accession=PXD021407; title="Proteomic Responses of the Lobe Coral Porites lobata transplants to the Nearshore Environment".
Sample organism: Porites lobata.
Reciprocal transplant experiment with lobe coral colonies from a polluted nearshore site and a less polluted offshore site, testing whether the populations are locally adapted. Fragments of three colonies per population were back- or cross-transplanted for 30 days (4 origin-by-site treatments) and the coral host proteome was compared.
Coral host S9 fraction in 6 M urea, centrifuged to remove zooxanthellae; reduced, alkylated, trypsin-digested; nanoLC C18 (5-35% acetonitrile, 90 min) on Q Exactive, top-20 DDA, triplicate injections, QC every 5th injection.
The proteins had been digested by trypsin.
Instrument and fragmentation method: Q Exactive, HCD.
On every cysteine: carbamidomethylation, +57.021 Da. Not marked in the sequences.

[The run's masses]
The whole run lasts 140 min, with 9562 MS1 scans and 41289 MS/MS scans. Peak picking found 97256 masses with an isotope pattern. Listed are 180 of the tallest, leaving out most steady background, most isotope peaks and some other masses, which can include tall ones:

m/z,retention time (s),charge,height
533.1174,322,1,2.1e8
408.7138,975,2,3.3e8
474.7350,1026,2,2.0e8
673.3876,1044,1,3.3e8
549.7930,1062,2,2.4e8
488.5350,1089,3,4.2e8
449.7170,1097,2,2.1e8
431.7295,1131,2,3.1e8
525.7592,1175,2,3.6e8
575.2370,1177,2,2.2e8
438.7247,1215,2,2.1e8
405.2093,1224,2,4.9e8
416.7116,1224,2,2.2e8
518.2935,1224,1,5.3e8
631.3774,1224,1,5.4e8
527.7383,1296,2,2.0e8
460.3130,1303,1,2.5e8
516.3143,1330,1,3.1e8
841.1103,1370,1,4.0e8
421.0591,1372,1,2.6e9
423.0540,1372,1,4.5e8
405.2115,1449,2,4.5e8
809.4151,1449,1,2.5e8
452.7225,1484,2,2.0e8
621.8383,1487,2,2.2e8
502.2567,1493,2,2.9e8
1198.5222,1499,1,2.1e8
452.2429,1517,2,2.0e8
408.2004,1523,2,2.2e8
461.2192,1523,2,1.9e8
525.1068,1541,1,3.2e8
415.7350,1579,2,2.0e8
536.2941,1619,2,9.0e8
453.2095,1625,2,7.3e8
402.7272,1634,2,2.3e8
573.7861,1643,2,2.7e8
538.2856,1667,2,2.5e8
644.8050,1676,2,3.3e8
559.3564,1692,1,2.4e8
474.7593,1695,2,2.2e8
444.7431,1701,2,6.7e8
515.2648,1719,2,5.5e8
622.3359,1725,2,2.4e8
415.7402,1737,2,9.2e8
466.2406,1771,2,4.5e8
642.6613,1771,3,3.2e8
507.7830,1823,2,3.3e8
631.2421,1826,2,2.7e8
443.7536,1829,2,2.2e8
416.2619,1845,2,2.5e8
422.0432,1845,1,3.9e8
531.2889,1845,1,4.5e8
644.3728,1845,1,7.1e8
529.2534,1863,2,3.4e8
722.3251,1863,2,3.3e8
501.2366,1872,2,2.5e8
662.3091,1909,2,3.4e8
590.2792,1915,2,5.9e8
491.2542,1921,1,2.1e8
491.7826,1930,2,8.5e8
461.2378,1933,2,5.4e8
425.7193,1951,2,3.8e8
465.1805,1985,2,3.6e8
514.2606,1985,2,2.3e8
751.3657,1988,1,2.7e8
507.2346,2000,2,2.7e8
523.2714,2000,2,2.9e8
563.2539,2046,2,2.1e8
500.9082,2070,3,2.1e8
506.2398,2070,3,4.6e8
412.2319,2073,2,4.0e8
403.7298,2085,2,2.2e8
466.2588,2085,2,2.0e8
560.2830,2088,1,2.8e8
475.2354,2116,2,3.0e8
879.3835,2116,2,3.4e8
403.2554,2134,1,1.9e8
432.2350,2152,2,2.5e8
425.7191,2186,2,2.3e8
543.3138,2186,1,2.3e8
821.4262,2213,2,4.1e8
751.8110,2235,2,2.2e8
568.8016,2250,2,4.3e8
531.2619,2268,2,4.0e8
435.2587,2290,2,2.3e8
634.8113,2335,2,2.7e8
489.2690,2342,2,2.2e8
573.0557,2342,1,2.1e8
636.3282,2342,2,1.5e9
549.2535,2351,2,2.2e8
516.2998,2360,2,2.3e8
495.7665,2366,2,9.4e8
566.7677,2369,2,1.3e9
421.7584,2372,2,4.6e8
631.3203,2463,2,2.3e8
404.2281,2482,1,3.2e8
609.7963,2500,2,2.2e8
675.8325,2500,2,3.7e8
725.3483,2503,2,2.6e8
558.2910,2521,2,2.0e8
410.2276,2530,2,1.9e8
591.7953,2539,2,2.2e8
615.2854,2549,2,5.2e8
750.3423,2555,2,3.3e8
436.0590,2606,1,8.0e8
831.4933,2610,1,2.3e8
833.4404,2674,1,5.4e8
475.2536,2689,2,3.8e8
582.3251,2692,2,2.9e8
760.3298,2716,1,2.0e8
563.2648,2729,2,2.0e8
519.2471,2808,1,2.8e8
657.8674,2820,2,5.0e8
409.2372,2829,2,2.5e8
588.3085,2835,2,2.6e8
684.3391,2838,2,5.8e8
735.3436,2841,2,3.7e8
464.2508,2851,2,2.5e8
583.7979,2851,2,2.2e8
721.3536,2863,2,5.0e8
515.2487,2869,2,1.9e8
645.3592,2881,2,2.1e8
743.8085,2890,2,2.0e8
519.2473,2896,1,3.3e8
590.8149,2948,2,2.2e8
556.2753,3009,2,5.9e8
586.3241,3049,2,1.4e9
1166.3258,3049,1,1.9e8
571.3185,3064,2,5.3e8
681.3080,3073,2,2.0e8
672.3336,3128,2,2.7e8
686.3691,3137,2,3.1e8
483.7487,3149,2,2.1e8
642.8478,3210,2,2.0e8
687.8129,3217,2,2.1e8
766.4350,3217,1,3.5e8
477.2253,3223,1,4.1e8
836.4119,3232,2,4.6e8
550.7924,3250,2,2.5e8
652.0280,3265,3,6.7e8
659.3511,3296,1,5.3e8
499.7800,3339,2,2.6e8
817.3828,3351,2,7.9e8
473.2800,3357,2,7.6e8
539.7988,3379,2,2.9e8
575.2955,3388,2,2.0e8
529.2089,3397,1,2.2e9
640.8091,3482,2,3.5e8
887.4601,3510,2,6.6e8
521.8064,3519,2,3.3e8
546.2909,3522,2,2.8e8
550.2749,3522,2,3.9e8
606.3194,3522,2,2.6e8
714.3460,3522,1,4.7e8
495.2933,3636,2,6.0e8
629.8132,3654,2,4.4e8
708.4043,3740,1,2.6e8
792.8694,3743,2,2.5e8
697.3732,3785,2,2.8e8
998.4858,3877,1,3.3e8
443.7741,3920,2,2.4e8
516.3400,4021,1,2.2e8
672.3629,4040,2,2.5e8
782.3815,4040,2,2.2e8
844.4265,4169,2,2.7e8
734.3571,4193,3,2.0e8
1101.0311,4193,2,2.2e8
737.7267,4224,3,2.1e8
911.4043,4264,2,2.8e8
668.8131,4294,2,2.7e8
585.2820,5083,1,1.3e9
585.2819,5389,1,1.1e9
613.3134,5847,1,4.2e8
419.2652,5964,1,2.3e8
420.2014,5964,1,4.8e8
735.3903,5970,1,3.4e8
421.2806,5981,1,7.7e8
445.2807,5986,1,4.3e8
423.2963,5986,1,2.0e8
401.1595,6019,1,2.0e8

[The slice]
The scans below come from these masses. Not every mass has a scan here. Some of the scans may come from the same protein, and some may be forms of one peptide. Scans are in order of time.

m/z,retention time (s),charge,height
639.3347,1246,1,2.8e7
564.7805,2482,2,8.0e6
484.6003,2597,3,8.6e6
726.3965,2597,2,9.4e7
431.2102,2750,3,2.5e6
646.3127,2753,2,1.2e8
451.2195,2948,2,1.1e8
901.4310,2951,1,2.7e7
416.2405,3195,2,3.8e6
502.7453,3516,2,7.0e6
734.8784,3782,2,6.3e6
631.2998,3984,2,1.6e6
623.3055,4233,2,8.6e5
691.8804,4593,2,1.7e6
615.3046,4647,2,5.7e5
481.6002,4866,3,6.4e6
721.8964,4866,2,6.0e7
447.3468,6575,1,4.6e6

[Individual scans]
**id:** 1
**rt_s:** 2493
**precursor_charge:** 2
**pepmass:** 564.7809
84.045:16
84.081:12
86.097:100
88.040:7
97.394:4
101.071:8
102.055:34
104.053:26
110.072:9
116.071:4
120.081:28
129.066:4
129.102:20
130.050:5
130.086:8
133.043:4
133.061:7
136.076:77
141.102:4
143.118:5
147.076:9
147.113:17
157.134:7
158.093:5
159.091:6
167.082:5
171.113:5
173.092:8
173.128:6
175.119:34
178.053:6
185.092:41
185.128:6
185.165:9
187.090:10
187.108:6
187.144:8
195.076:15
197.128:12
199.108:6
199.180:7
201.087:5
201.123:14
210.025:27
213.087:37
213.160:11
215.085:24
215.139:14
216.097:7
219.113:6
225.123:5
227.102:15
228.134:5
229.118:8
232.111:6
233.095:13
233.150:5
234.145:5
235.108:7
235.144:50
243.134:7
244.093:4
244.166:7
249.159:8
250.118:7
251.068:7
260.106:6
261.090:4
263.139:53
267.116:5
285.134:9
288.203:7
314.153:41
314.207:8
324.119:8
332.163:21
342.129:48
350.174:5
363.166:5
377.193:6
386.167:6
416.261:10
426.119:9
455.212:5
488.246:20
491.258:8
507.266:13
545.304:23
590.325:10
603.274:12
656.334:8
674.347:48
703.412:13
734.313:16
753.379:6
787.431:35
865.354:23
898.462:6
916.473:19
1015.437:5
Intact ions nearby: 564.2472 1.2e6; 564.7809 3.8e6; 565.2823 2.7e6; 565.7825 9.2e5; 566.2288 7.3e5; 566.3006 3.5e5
Sequence: DPELEEQIR
Confidence in the match: 0.99
Source protein: Transgelin (PLOB_00000053, A0ABN8MNQ7)
Ions assigned:
imm(E-18) 84.045
imm(L/I) 86.097
a(1) 88.040
imm(Q) 101.071
imm(E) 102.055
y(1)-17 158.093
y(1) 175.119
a(2) 185.092
b(2)-18 195.076
b(2) 213.087
y(2) 288.203
b(3)-18 324.119
b(3) 342.129
y(3) 416.261
b(4) 455.212
y(8)^2+ 507.266
y(4) 545.304
y(5)-18 656.334
y(5) 674.347
y(6) 787.431
y(7)-18 898.462
y(7) 916.473

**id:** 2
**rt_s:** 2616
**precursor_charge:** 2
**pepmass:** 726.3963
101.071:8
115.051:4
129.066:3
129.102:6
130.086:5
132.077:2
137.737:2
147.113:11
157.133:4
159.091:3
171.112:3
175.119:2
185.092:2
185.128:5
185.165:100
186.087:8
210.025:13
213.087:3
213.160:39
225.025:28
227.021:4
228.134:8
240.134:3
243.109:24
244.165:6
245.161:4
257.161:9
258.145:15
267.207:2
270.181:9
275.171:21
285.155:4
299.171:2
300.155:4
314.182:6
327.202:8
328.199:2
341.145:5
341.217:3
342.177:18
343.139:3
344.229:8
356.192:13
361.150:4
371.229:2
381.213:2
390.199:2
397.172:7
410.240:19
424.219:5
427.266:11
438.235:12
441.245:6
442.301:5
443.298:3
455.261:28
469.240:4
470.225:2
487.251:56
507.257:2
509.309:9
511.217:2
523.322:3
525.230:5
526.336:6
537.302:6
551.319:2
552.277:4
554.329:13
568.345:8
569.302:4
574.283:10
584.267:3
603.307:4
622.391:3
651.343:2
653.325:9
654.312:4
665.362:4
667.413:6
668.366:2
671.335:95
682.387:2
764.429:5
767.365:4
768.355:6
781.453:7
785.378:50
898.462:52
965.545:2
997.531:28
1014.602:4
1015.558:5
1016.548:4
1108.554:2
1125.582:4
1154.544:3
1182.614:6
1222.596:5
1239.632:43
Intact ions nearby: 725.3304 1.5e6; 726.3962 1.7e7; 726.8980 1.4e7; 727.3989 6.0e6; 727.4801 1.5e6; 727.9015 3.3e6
Sequence: VLGGQVLNPSPDQK
Confidence in the match: 0.99
Source protein: Transgelin (PLOB_00000053, A0ABN8MNQ7)
Ions assigned:
imm(Q) 101.071
internal-GG 115.051
y(1)-18 129.102
y(1)-17 130.086
y(1) 147.113
internal-LG 171.112
internal-PS 185.092
a(2) 185.165
internal-GQ 186.087
internal-PD 213.087
b(2) 213.160
internal-QV 228.134
internal-GGQ 243.109
y(2)-18 257.161
y(2)-17 258.145
b(3) 270.181
y(2) 275.171
internal-GQV 285.155
b(4) 327.202
internal-PDQ 341.145
internal-QVL 341.217
internal-GGQV 342.177
internal-LGGQ 356.192
y(3) 390.199
internal-PSPD 397.172
a(5) 427.266
b(5)-17 438.235
b(5) 455.261
y(4)-18 469.240
y(4)-17 470.225
y(4) 487.251
internal-PSPDQ 525.230
a(6) 526.336
b(6)-17 537.302
b(6) 554.329
y(5) 574.283
y(6)-18 653.325
y(6)-17 654.312
b(7) 667.413
y(6) 671.335
b(8)-17 764.429
y(7)-18 767.365
y(7)-17 768.355
b(8) 781.453
y(7) 785.378
y(8) 898.462
b(10) 965.545
y(9) 997.531
y(10)-17 1108.554
y(10) 1125.582
y(11) 1182.614
y(12)-17 1222.596
y(12) 1239.632

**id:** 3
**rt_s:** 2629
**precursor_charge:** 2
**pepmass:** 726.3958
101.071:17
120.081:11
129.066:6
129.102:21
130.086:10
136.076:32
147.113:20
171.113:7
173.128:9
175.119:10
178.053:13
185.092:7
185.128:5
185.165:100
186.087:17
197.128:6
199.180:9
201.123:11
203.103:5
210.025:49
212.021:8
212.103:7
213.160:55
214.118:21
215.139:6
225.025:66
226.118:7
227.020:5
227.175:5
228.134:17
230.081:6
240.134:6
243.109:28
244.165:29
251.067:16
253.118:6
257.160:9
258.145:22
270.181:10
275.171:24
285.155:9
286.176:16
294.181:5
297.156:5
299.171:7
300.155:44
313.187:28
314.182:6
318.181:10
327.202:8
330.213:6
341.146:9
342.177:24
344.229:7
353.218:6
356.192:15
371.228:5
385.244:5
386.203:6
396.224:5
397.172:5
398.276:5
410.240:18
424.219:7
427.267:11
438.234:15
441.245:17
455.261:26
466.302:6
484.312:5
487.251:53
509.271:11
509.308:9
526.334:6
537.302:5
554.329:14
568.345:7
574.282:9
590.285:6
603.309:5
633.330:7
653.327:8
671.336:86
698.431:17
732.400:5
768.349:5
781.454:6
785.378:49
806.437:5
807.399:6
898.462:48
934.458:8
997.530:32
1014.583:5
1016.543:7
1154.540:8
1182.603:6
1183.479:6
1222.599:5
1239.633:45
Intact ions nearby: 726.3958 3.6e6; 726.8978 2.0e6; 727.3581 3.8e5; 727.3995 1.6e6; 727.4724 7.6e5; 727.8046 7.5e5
Same precursor as scan 2 and at about the same time. Recurring here: that scan's y(4), y(5), y(6), y(7), y(8), y(9), y(11) and y(12).
Sequence: VLGGQVLNPSPDQK
Confidence in the match: 0.99
Source protein: Transgelin (PLOB_00000053, A0ABN8MNQ7)
Ions assigned:
imm(Q) 101.071
y(1)-18 129.102
y(1)-17 130.086
y(1) 147.113
internal-LG 171.113
internal-PS 185.092
a(2) 185.165
internal-GQ 186.087
internal-NP 212.103
b(2) 213.160
internal-QV 228.134
internal-GGQ 243.109
y(2)-18 257.160
y(2)-17 258.145
b(3) 270.181
y(2) 275.171
internal-GQV 285.155
b(4) 327.202
internal-PDQ 341.146
internal-GGQV 342.177
internal-LGGQ 356.192
internal-PSPD 397.172
a(5) 427.267
b(5)-17 438.234
b(5) 455.261
y(4) 487.251
a(6) 526.334
b(6)-17 537.302
b(6) 554.329
y(5) 574.282
y(6)-18 653.327
y(6) 671.336
y(7)-17 768.349
b(8) 781.454
y(7) 785.378
y(8) 898.462
y(9) 997.530
y(11) 1182.603
y(12)-17 1222.599
y(12) 1239.633

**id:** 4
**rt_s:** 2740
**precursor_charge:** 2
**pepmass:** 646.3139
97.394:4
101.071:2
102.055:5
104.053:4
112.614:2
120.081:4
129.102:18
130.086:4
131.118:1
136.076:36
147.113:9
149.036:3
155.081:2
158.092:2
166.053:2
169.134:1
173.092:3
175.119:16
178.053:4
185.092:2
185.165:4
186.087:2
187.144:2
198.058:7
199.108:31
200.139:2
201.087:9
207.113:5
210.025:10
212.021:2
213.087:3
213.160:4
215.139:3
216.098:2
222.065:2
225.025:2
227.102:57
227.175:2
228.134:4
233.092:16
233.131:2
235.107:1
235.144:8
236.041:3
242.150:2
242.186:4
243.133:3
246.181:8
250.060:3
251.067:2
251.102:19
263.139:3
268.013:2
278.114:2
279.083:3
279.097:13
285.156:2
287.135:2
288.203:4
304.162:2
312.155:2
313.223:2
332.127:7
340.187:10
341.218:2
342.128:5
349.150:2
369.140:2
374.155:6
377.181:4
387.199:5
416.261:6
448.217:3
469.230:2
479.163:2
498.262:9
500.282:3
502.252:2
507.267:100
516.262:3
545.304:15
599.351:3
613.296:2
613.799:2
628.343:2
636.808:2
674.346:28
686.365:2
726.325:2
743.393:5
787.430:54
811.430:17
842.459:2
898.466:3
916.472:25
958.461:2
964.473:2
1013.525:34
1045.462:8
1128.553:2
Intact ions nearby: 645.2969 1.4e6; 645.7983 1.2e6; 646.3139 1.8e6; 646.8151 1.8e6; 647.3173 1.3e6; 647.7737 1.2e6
Against scan 1, this peptide measures about 163.07 Da heavier. Shared peaks include that scan's y(1), y(2), y(3), y(4), y(5), y(6), y(7) and y(8)^2+.
Sequence: YDPELEEQIR
Confidence in the match: 0.99
Source protein: Transgelin (PLOB_00000053, A0ABN8MNQ7)
Ions assigned:
imm(Q) 101.071
imm(E) 102.055
imm(Y) 136.076
y(1)-17 158.092
y(1) 175.119
internal-DP-28 185.092
internal-PE-28 199.108
internal-DP 213.087
internal-EL-28 215.139
internal-PE 227.102
internal-QI 242.150
internal-EL 243.133
a(2) 251.102
b(2) 279.097
y(2) 288.203
internal-PEL 340.187
internal-DPE 342.128
y(3) 416.261
internal-PELE 469.230
y(8)-18^2+ 498.262
y(8)^2+ 507.267
y(4) 545.304
y(5) 674.346
internal-PELEEQ 726.325
y(6) 787.430
y(7)-18 898.466
y(7) 916.472
y(8) 1013.525
y(9) 1128.553

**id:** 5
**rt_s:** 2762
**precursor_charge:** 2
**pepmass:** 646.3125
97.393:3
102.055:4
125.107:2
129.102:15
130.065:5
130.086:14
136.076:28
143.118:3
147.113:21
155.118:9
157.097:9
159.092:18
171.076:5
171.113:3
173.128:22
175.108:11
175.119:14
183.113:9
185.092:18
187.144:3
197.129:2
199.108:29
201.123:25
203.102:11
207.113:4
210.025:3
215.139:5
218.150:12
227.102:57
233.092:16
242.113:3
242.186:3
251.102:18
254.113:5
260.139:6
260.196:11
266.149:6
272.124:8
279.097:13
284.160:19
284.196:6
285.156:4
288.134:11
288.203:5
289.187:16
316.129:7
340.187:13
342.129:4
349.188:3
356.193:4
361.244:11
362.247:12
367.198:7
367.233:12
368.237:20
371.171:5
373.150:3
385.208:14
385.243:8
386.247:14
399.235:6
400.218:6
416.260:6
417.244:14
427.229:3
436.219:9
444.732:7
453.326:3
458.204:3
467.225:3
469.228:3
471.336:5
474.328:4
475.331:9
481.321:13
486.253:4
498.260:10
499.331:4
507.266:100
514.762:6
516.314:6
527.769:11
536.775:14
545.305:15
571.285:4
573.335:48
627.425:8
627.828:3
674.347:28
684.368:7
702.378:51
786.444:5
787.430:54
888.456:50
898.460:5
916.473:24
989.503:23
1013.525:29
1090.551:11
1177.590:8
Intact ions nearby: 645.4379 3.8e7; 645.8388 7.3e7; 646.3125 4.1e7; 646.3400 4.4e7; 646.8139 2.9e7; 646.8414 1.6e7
Same precursor as scan 4 and at about the same time. The peaks in common include that scan's y(2), y(3), y(4), y(5), y(6), y(7), y(8) and y(8)^2+.
Sequence: YDPELEEQIR
Confidence in the match: 0.99
Source protein: Transgelin (PLOB_00000053, A0ABN8MNQ7)
Ions assigned:
imm(E) 102.055
imm(Y) 136.076
y(1) 175.119
a(2) 251.102
b(2) 279.097
y(2) 288.203
internal-PEL 340.187
internal-DPE 342.129
y(3)-17 399.235
y(3) 416.260
internal-PELE 469.228
y(8)-18^2+ 498.260
y(8)^2+ 507.266
y(4) 545.305
y(5) 674.347
y(6) 787.430
y(7)-18 898.460
y(7) 916.473
y(8) 1013.525

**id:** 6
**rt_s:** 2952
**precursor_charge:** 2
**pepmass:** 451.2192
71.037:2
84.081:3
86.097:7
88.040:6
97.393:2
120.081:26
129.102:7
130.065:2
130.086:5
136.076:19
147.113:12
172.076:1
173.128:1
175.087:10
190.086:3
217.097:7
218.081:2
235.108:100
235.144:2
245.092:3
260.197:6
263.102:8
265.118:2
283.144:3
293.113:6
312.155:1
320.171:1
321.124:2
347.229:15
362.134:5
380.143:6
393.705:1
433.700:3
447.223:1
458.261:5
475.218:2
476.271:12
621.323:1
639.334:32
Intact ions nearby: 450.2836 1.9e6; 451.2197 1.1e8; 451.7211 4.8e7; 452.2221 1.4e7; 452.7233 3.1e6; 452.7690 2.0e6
Sequence: DFYESLK
Confidence in the match: 0.95
Source protein: Transgelin (PLOB_00000053, A0ABN8MNQ7)
Ions assigned:
imm(K-17) 84.081
imm(L/I) 86.097
a(1) 88.040
imm(F) 120.081
y(1)-18 129.102
y(1)-17 130.086
imm(Y) 136.076
y(1) 147.113
a(2) 235.108
b(2)-18 245.092
y(2) 260.197
b(2) 263.102
internal-YE-28 265.118
internal-YE 293.113
y(5)^2+ 320.171
y(3) 347.229
internal-YES-18 362.134
internal-YES 380.143
y(6)^2+ 393.705
y(4)-18 458.261
y(4) 476.271
y(5)-18 621.323
y(5) 639.334

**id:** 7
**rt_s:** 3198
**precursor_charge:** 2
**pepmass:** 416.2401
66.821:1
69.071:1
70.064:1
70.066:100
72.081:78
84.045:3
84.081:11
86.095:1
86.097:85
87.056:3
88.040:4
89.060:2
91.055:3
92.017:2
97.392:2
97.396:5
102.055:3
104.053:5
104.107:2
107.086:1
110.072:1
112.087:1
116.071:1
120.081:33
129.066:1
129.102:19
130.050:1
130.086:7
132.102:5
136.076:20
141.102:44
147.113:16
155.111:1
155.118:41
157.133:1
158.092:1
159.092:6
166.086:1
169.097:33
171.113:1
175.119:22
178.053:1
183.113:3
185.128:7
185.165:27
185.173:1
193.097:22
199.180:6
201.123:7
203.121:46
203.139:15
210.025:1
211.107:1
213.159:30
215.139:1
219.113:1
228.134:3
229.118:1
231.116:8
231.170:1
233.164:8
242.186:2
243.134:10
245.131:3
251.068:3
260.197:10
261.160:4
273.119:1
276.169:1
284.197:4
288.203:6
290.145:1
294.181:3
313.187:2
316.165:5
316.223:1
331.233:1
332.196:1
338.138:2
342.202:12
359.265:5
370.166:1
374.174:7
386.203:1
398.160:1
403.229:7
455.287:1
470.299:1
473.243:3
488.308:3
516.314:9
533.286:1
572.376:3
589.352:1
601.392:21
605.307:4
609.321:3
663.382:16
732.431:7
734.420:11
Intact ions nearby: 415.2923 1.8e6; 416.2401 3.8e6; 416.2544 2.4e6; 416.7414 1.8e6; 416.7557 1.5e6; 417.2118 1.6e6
Sequence: PAFLLDR
Confidence in the match: 0.85
Source protein: Glycogen debranching enzyme (PLOB_00018572, A0ABN8RCC2)
Ions assigned:
imm(P) 70.066
imm(L/I) 86.097
imm(D) 88.040
imm(R-17) 112.087
imm(F) 120.081
a(2) 141.102
y(1)-17 158.092
b(2) 169.097
y(1) 175.119
y(2)-17 273.119
y(2) 290.145
b(3) 316.165
y(5)^2+ 332.196
internal-LLD 342.202
y(3)-17 386.203
y(3) 403.229
y(4) 516.314
y(5) 663.382
y(6) 734.420

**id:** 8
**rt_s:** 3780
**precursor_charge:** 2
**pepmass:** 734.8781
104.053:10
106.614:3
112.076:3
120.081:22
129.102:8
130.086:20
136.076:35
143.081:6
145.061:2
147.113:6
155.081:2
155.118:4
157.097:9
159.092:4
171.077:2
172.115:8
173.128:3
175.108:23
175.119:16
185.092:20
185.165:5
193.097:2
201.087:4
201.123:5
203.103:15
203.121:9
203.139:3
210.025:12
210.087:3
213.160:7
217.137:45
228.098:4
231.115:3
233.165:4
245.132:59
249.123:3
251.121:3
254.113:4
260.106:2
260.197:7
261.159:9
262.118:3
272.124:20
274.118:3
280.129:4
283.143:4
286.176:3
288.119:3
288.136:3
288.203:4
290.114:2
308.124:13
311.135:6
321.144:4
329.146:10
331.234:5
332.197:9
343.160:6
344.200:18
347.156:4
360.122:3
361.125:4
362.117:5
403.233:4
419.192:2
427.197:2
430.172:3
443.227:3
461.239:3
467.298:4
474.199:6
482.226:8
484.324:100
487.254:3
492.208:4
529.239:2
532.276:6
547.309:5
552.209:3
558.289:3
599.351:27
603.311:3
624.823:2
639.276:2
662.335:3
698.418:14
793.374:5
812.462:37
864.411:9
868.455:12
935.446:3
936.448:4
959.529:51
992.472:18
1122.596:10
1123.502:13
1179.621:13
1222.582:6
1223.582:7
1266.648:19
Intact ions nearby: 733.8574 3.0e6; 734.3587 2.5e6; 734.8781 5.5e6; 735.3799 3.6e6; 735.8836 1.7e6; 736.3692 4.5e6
Sequence: TTSGYFNVDPVLR
Confidence in the match: 0.99
Source protein: Glycogen debranching enzyme (PLOB_00018572, A0ABN8RCC2)
Ions assigned:
imm(F) 120.081
imm(Y) 136.076
internal-SG 145.061
a(2) 175.108
y(1) 175.119
b(2)-18 185.092
internal-VL-28 185.165
b(2) 203.103
internal-VL 213.160
internal-FN 262.118
b(3)-18 272.124
y(2) 288.203
internal-SGY-18 290.114
internal-SGY 308.124
b(4)-18 329.146
b(4) 347.156
y(4)-17 467.298
y(4) 484.324
b(5)-18 492.208
y(5) 599.351
y(11)-18^2+ 624.823
b(6)-18 639.276
y(6) 698.418
y(7) 812.462
y(8) 959.529
y(9) 1122.596
y(10) 1179.621
y(11) 1266.648

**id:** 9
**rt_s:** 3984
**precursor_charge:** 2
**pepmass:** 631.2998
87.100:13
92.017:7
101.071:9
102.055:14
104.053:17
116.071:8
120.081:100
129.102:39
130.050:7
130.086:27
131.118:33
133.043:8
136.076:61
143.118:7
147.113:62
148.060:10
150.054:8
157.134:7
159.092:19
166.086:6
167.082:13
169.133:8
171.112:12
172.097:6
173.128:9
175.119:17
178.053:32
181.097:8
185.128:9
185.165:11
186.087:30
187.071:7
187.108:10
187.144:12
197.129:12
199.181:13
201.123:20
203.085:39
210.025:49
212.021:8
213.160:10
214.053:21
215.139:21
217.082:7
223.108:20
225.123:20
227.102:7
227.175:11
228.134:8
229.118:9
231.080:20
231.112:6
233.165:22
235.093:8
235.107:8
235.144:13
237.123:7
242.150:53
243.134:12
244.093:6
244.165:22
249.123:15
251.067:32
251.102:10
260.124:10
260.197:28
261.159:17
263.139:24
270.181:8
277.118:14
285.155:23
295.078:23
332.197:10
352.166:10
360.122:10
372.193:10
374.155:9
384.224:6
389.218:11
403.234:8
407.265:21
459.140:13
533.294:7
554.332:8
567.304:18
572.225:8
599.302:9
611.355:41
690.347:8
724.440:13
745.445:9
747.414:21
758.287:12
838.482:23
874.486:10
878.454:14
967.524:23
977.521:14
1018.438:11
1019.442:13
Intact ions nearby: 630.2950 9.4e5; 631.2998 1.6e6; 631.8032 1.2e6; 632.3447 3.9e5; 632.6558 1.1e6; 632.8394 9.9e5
Sequence: M(+15.99)M(+15.99)ENIGFFLK
Confidence in the match: 0.99
Source protein: Transgelin (PLOB_00000053, A0ABN8MNQ7)
Ions assigned:
imm(E) 102.055
imm(M) 104.053
imm(F) 120.081
y(1)-18 129.102
y(1)-17 130.086
y(1) 147.113
b(2)-64 231.080
y(2) 260.197
internal-NIG 285.155
b(2) 295.078
internal-GFF 352.166
b(3)-64 360.122
y(3) 407.265
y(4) 554.332
precursor-64^2+ 599.302
y(5) 611.355
y(6) 724.440
y(7) 838.482
y(8) 967.524

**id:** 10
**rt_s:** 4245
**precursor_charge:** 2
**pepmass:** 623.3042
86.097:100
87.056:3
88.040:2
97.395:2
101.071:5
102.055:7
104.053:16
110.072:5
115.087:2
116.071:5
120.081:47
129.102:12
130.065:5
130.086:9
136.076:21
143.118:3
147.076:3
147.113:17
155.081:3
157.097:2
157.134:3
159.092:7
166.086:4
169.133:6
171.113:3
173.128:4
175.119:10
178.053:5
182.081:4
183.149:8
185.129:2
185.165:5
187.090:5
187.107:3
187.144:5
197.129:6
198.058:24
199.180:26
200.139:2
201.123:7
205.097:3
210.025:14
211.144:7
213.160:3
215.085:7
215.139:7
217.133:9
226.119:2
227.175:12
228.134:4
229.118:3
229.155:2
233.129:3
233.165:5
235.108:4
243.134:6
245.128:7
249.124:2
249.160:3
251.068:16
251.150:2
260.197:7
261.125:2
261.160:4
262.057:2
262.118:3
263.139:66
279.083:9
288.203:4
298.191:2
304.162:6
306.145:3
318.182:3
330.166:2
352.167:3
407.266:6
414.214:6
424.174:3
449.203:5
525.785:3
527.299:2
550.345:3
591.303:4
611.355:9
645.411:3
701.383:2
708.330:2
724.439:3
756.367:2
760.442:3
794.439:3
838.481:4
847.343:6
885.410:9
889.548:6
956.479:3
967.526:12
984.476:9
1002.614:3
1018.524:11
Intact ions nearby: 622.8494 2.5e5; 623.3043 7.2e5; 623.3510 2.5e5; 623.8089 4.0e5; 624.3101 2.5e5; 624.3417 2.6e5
Sequence: M(+15.99)MENIGFFLK
Confidence in the match: 0.50
Next best: MM(+15.99)ENIGFFLK (prob. 0.50)
Source protein: Transgelin (PLOB_00000053, A0ABN8MNQ7)
Ions assigned (top candidate):
imm(L/I) 86.097
imm(N) 87.056
imm(E) 102.055
imm(M) 104.053
imm(F) 120.081
y(1)-18 129.102
y(1)-17 130.086
y(1) 147.113
b(2)-64 215.085
y(2) 260.197
b(2) 279.083
internal-IGF 318.182
internal-GFF 352.167
y(3) 407.266
precursor-64^2+ 591.303
y(5) 611.355
y(6) 724.439
y(7) 838.481
y(8) 967.526

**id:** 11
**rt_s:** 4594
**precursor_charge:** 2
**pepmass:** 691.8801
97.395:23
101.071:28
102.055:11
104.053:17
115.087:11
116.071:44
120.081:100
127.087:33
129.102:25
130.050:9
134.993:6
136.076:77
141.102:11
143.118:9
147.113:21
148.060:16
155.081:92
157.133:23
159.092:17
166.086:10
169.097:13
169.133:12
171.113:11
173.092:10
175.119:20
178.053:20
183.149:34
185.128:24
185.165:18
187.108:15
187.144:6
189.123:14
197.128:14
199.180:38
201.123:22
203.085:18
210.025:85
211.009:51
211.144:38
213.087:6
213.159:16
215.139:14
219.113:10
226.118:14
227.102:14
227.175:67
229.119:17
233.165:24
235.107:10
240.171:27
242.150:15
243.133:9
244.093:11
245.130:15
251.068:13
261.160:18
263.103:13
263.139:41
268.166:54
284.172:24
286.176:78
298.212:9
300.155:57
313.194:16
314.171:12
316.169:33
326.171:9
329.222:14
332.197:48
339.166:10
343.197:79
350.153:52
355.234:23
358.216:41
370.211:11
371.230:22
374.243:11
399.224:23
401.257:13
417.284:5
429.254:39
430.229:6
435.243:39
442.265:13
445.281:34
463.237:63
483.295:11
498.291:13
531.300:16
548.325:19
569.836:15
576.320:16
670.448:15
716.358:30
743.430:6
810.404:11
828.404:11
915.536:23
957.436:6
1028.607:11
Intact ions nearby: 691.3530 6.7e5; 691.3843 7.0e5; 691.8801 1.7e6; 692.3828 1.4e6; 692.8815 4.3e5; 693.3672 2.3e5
Sequence: ALDVVENSLVGPLG
Confidence in the match: 0.90
Source protein: Glycogen debranching enzyme (PLOB_00018572, A0ABN8RCC2)
Ions assigned:
imm(E) 102.055
a(2) 157.133
y(2)-18 171.113
b(2) 185.128
y(2) 189.123
y(3)-18 268.166
y(3) 286.176
b(3) 300.155
y(4) 343.197
a(4) 371.230
b(4) 399.224
y(5) 442.265
b(5) 498.291
b(8)-18 810.404
b(8) 828.404

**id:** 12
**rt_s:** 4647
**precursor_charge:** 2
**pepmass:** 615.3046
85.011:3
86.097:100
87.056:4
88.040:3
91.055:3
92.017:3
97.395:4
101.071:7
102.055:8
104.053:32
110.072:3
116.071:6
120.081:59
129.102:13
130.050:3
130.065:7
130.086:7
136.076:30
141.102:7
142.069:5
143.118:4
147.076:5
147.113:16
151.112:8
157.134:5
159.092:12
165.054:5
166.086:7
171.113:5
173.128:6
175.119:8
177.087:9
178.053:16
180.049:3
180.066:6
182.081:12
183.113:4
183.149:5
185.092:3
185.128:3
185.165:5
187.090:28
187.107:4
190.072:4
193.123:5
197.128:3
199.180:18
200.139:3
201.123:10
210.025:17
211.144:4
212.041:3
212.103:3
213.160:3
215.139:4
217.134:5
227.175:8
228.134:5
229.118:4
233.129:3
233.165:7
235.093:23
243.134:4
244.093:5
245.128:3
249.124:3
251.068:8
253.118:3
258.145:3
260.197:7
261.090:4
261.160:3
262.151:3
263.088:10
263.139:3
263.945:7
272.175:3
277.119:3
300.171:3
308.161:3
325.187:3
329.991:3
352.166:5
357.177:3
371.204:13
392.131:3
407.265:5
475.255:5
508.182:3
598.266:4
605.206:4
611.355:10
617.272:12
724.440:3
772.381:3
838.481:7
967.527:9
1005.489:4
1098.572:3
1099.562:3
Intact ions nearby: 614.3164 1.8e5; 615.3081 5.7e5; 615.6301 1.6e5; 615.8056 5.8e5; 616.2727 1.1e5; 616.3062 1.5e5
Against scan 9, this peptide measures about 31.99 Da lighter. Recurring here: scan 9's y(1), y(2), y(3), y(5), y(6), y(7) and y(8). Shifted by that mass: that scan's b(2) to 263.088.
Sequence: MMENIGFFLK
Confidence in the match: 0.99
Source protein: Transgelin (PLOB_00000053, A0ABN8MNQ7)
Ions assigned:
imm(L/I) 86.097
imm(N) 87.056
imm(E) 102.055
imm(M) 104.053
imm(F) 120.081
y(1)-18 129.102
y(1)-17 130.086
y(1) 147.113
a(2) 235.093
y(2) 260.197
b(2) 263.088
internal-GFF 352.166
internal-ENI 357.177
b(3) 392.131
y(3) 407.265
y(5) 611.355
y(6) 724.440
y(7) 838.481
y(8) 967.527
y(9) 1098.572

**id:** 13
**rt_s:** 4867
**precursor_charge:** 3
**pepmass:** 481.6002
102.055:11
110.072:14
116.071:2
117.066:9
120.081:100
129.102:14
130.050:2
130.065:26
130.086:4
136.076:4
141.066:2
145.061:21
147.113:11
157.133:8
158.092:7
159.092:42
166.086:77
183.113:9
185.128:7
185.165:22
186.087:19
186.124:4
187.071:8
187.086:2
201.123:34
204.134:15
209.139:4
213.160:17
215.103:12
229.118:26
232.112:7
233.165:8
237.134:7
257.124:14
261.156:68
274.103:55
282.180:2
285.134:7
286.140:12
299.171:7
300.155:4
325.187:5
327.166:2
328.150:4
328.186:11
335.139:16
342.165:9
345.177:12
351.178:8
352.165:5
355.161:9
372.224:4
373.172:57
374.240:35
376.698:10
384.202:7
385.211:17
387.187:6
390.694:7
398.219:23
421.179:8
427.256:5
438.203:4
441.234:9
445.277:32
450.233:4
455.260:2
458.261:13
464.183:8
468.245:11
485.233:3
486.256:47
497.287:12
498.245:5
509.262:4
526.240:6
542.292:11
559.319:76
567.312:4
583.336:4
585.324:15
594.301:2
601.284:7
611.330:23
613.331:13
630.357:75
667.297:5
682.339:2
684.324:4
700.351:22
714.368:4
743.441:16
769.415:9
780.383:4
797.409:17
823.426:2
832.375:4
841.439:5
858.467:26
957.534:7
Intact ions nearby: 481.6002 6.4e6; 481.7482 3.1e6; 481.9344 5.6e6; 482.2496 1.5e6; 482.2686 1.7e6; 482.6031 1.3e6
Sequence: SGEVLVDLANALGGK
Confidence in the match: 0.99
Source protein: Transgelin (PLOB_00000053, A0ABN8MNQ7)
Ions assigned:
imm(E) 102.055
a(2) 117.066
y(1)-18 129.102
y(1)-17 130.086
b(2) 145.061
y(1) 147.113
internal-LA-28 157.133
internal-AN-28 158.092
internal-LA 185.128
internal-VL-28 185.165
internal-AN 186.087
y(2)-18 186.124
internal-GE 187.071
internal-EV-28 201.123
y(2) 204.134
internal-VL 213.160
internal-VD 215.103
internal-EV 229.118
internal-ANA 257.124
y(3) 261.156
b(3) 274.103
internal-GEV 286.140
internal-LAN 299.171
internal-DLA 300.155
internal-LVD 328.186
a(4) 345.177
b(4)-18 355.161
y(8)^2+ 372.224
b(4) 373.172
y(4) 374.240
internal-VLVD 427.256
y(5) 445.277
a(5) 458.261
b(5)-18 468.245
b(5) 486.256
y(6)-17 542.292
y(6) 559.319
b(6)-18 567.312
b(6) 585.324
y(7)-17 613.331
y(7) 630.357
b(7)-18 682.339
b(7) 700.351
y(8) 743.441
y(9)-17 841.439
y(9) 858.467
y(10) 957.534

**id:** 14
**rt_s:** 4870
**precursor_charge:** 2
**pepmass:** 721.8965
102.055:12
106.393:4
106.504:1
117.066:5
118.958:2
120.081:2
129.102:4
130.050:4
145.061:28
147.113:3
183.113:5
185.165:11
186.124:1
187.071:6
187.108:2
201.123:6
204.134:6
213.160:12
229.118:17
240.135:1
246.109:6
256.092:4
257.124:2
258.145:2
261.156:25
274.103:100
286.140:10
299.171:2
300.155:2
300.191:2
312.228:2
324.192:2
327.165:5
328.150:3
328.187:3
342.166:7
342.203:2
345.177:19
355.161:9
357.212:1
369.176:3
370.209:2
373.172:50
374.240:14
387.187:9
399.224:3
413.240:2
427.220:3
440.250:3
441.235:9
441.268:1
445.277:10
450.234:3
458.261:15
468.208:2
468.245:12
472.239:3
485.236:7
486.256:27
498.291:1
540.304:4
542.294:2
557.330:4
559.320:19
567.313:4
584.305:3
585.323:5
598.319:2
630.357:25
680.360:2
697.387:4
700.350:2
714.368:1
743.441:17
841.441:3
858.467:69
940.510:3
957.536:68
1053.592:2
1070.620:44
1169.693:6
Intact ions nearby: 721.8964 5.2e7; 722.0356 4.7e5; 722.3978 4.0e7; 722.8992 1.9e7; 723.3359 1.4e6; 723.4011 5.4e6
The same neutral mass as scan 13, in a different charge state and at about the same time. Recurring here: scan 13's y(3), y(4), y(5), y(6), y(7), y(8), y(9) and y(10).
Sequence: SGEVLVDLANALGGK
Confidence in the match: 0.99
Source protein: Transgelin (PLOB_00000053, A0ABN8MNQ7)
Ions assigned:
imm(E) 102.055
a(2) 117.066
y(1)-18 129.102
b(2) 145.061
y(1) 147.113
internal-VL-28 185.165
y(2)-18 186.124
internal-GE 187.071
y(2)-17 187.108
internal-EV-28 201.123
y(2) 204.134
internal-VL 213.160
internal-EV 229.118
a(3) 246.109
b(3)-18 256.092
internal-ANA 257.124
y(3) 261.156
b(3) 274.103
internal-GEV 286.140
internal-LAN 299.171
internal-DLA 300.155
internal-VLV 312.228
internal-EVL-18 324.192
internal-LVD 328.187
internal-EVL 342.203
a(4) 345.177
b(4)-18 355.161
y(4)-17 357.212
internal-LANA 370.209
b(4) 373.172
y(4) 374.240
internal-GEVL 399.224
internal-EVLV 441.268
y(5) 445.277
a(5) 458.261
b(5)-18 468.245
b(5) 486.256
y(6)-17 542.294
a(6) 557.330
y(6) 559.320
b(6)-18 567.313
b(6) 585.323
y(7) 630.357
b(7) 700.350
y(8) 743.441
y(9)-17 841.441
y(9) 858.467
y(10)-17 940.510
y(10) 957.536
y(11)-17 1053.592
y(11) 1070.620
y(12) 1169.693

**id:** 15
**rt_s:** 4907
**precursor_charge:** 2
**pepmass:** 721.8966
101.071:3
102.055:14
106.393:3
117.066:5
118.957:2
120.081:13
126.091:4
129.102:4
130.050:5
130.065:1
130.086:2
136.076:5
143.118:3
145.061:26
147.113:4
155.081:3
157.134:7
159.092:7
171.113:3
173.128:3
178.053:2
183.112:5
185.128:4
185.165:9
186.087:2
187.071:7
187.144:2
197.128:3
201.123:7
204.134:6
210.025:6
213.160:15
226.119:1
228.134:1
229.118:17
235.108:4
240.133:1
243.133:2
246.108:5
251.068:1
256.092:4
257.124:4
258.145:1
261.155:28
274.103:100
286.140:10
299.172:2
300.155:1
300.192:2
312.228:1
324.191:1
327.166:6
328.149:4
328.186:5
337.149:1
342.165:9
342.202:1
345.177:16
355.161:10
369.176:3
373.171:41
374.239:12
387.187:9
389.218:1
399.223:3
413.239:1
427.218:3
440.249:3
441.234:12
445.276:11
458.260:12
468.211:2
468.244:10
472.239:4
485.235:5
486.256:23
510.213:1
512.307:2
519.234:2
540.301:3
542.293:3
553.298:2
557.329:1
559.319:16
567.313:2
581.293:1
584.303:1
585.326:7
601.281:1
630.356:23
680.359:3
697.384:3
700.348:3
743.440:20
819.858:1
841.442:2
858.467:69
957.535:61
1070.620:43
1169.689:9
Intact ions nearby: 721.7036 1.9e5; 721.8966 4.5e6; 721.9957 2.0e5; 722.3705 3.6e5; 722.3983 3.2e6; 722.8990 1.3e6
Same neutral mass as scan 13, in a different charge state. The peaks in common include that scan's y(3), y(4), y(5), y(6), y(7), y(8), y(9) and y(10).
Sequence: SGEVLVDLANALGGK
Confidence in the match: 0.99
Source protein: Transgelin (PLOB_00000053, A0ABN8MNQ7)
Ions assigned:
imm(E) 102.055
a(2) 117.066
y(1)-18 129.102
y(1)-17 130.086
internal-LG-28 143.118
b(2) 145.061
y(1) 147.113
internal-LA-28 157.134
internal-LG 171.113
internal-LA 185.128
internal-VL-28 185.165
internal-AN 186.087
internal-GE 187.071
internal-EV-28 201.123
y(2) 204.134
internal-VL 213.160
internal-LGG 228.134
internal-EV 229.118
a(3) 246.108
b(3)-18 256.092
internal-ANA 257.124
y(3) 261.155
b(3) 274.103
internal-GEV 286.140
internal-LAN 299.172
internal-DLA 300.155
internal-VLV 312.228
internal-EVL-18 324.191
internal-LVD 328.186
internal-EVL 342.202
a(4) 345.177
b(4)-18 355.161
b(4) 373.171
y(4) 374.239
internal-GEVL 399.223
y(5) 445.276
a(5) 458.260
b(5)-18 468.244
b(5) 486.256
y(6)-17 542.293
a(6) 557.329
y(6) 559.319
b(6)-18 567.313
b(6) 585.326
y(7) 630.356
b(7) 700.348
y(8) 743.440
y(9)-17 841.442
y(9) 858.467
y(10) 957.535
y(11) 1070.620
y(12) 1169.689

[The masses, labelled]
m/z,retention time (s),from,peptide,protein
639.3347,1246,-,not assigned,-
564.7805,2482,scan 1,DPELEEQIR,Transgelin (A0ABN8MNQ7)
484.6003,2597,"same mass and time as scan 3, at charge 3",VLGGQVLNPSPDQK,Transgelin (A0ABN8MNQ7)
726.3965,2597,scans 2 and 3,VLGGQVLNPSPDQK,Transgelin (A0ABN8MNQ7)
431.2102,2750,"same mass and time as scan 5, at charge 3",YDPELEEQIR,Transgelin (A0ABN8MNQ7)
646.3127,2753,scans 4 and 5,YDPELEEQIR,Transgelin (A0ABN8MNQ7)
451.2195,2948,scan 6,DFYESLK,Transgelin (A0ABN8MNQ7)
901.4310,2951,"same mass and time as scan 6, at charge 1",DFYESLK,Transgelin (A0ABN8MNQ7)
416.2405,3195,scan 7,PAFLLDR,Glycogen debranching enzyme (A0ABN8RCC2)
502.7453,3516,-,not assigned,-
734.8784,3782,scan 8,TTSGYFNVDPVLR,Glycogen debranching enzyme (A0ABN8RCC2)
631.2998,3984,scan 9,M(+15.99)M(+15.99)ENIGFFLK,Transgelin (A0ABN8MNQ7)
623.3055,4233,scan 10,M(+15.99)MENIGFFLK (site uncertain),Transgelin (A0ABN8MNQ7)
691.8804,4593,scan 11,ALDVVENSLVGPLG,Glycogen debranching enzyme (A0ABN8RCC2)
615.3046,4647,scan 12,MMENIGFFLK,Transgelin (A0ABN8MNQ7)
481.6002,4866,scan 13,SGEVLVDLANALGGK,Transgelin (A0ABN8MNQ7)
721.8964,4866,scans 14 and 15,SGEVLVDLANALGGK,Transgelin (A0ABN8MNQ7)
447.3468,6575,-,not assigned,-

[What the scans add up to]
- Scans 1, 2, 3, 4, 5, 6, 9, 10, 12, 13, 14 and 15: 6 peptides of Transgelin (PLOB_00000053, A0ABN8MNQ7). These scans cover residues 22-31, 37-72 and 84-93 of its 405 residues.
- Scans 7, 8 and 11: 3 peptides of Glycogen debranching enzyme (PLOB_00018572, A0ABN8RCC2). These scans cover residues 108-120, 252-258 and 1412-1425 of its 1552 residues.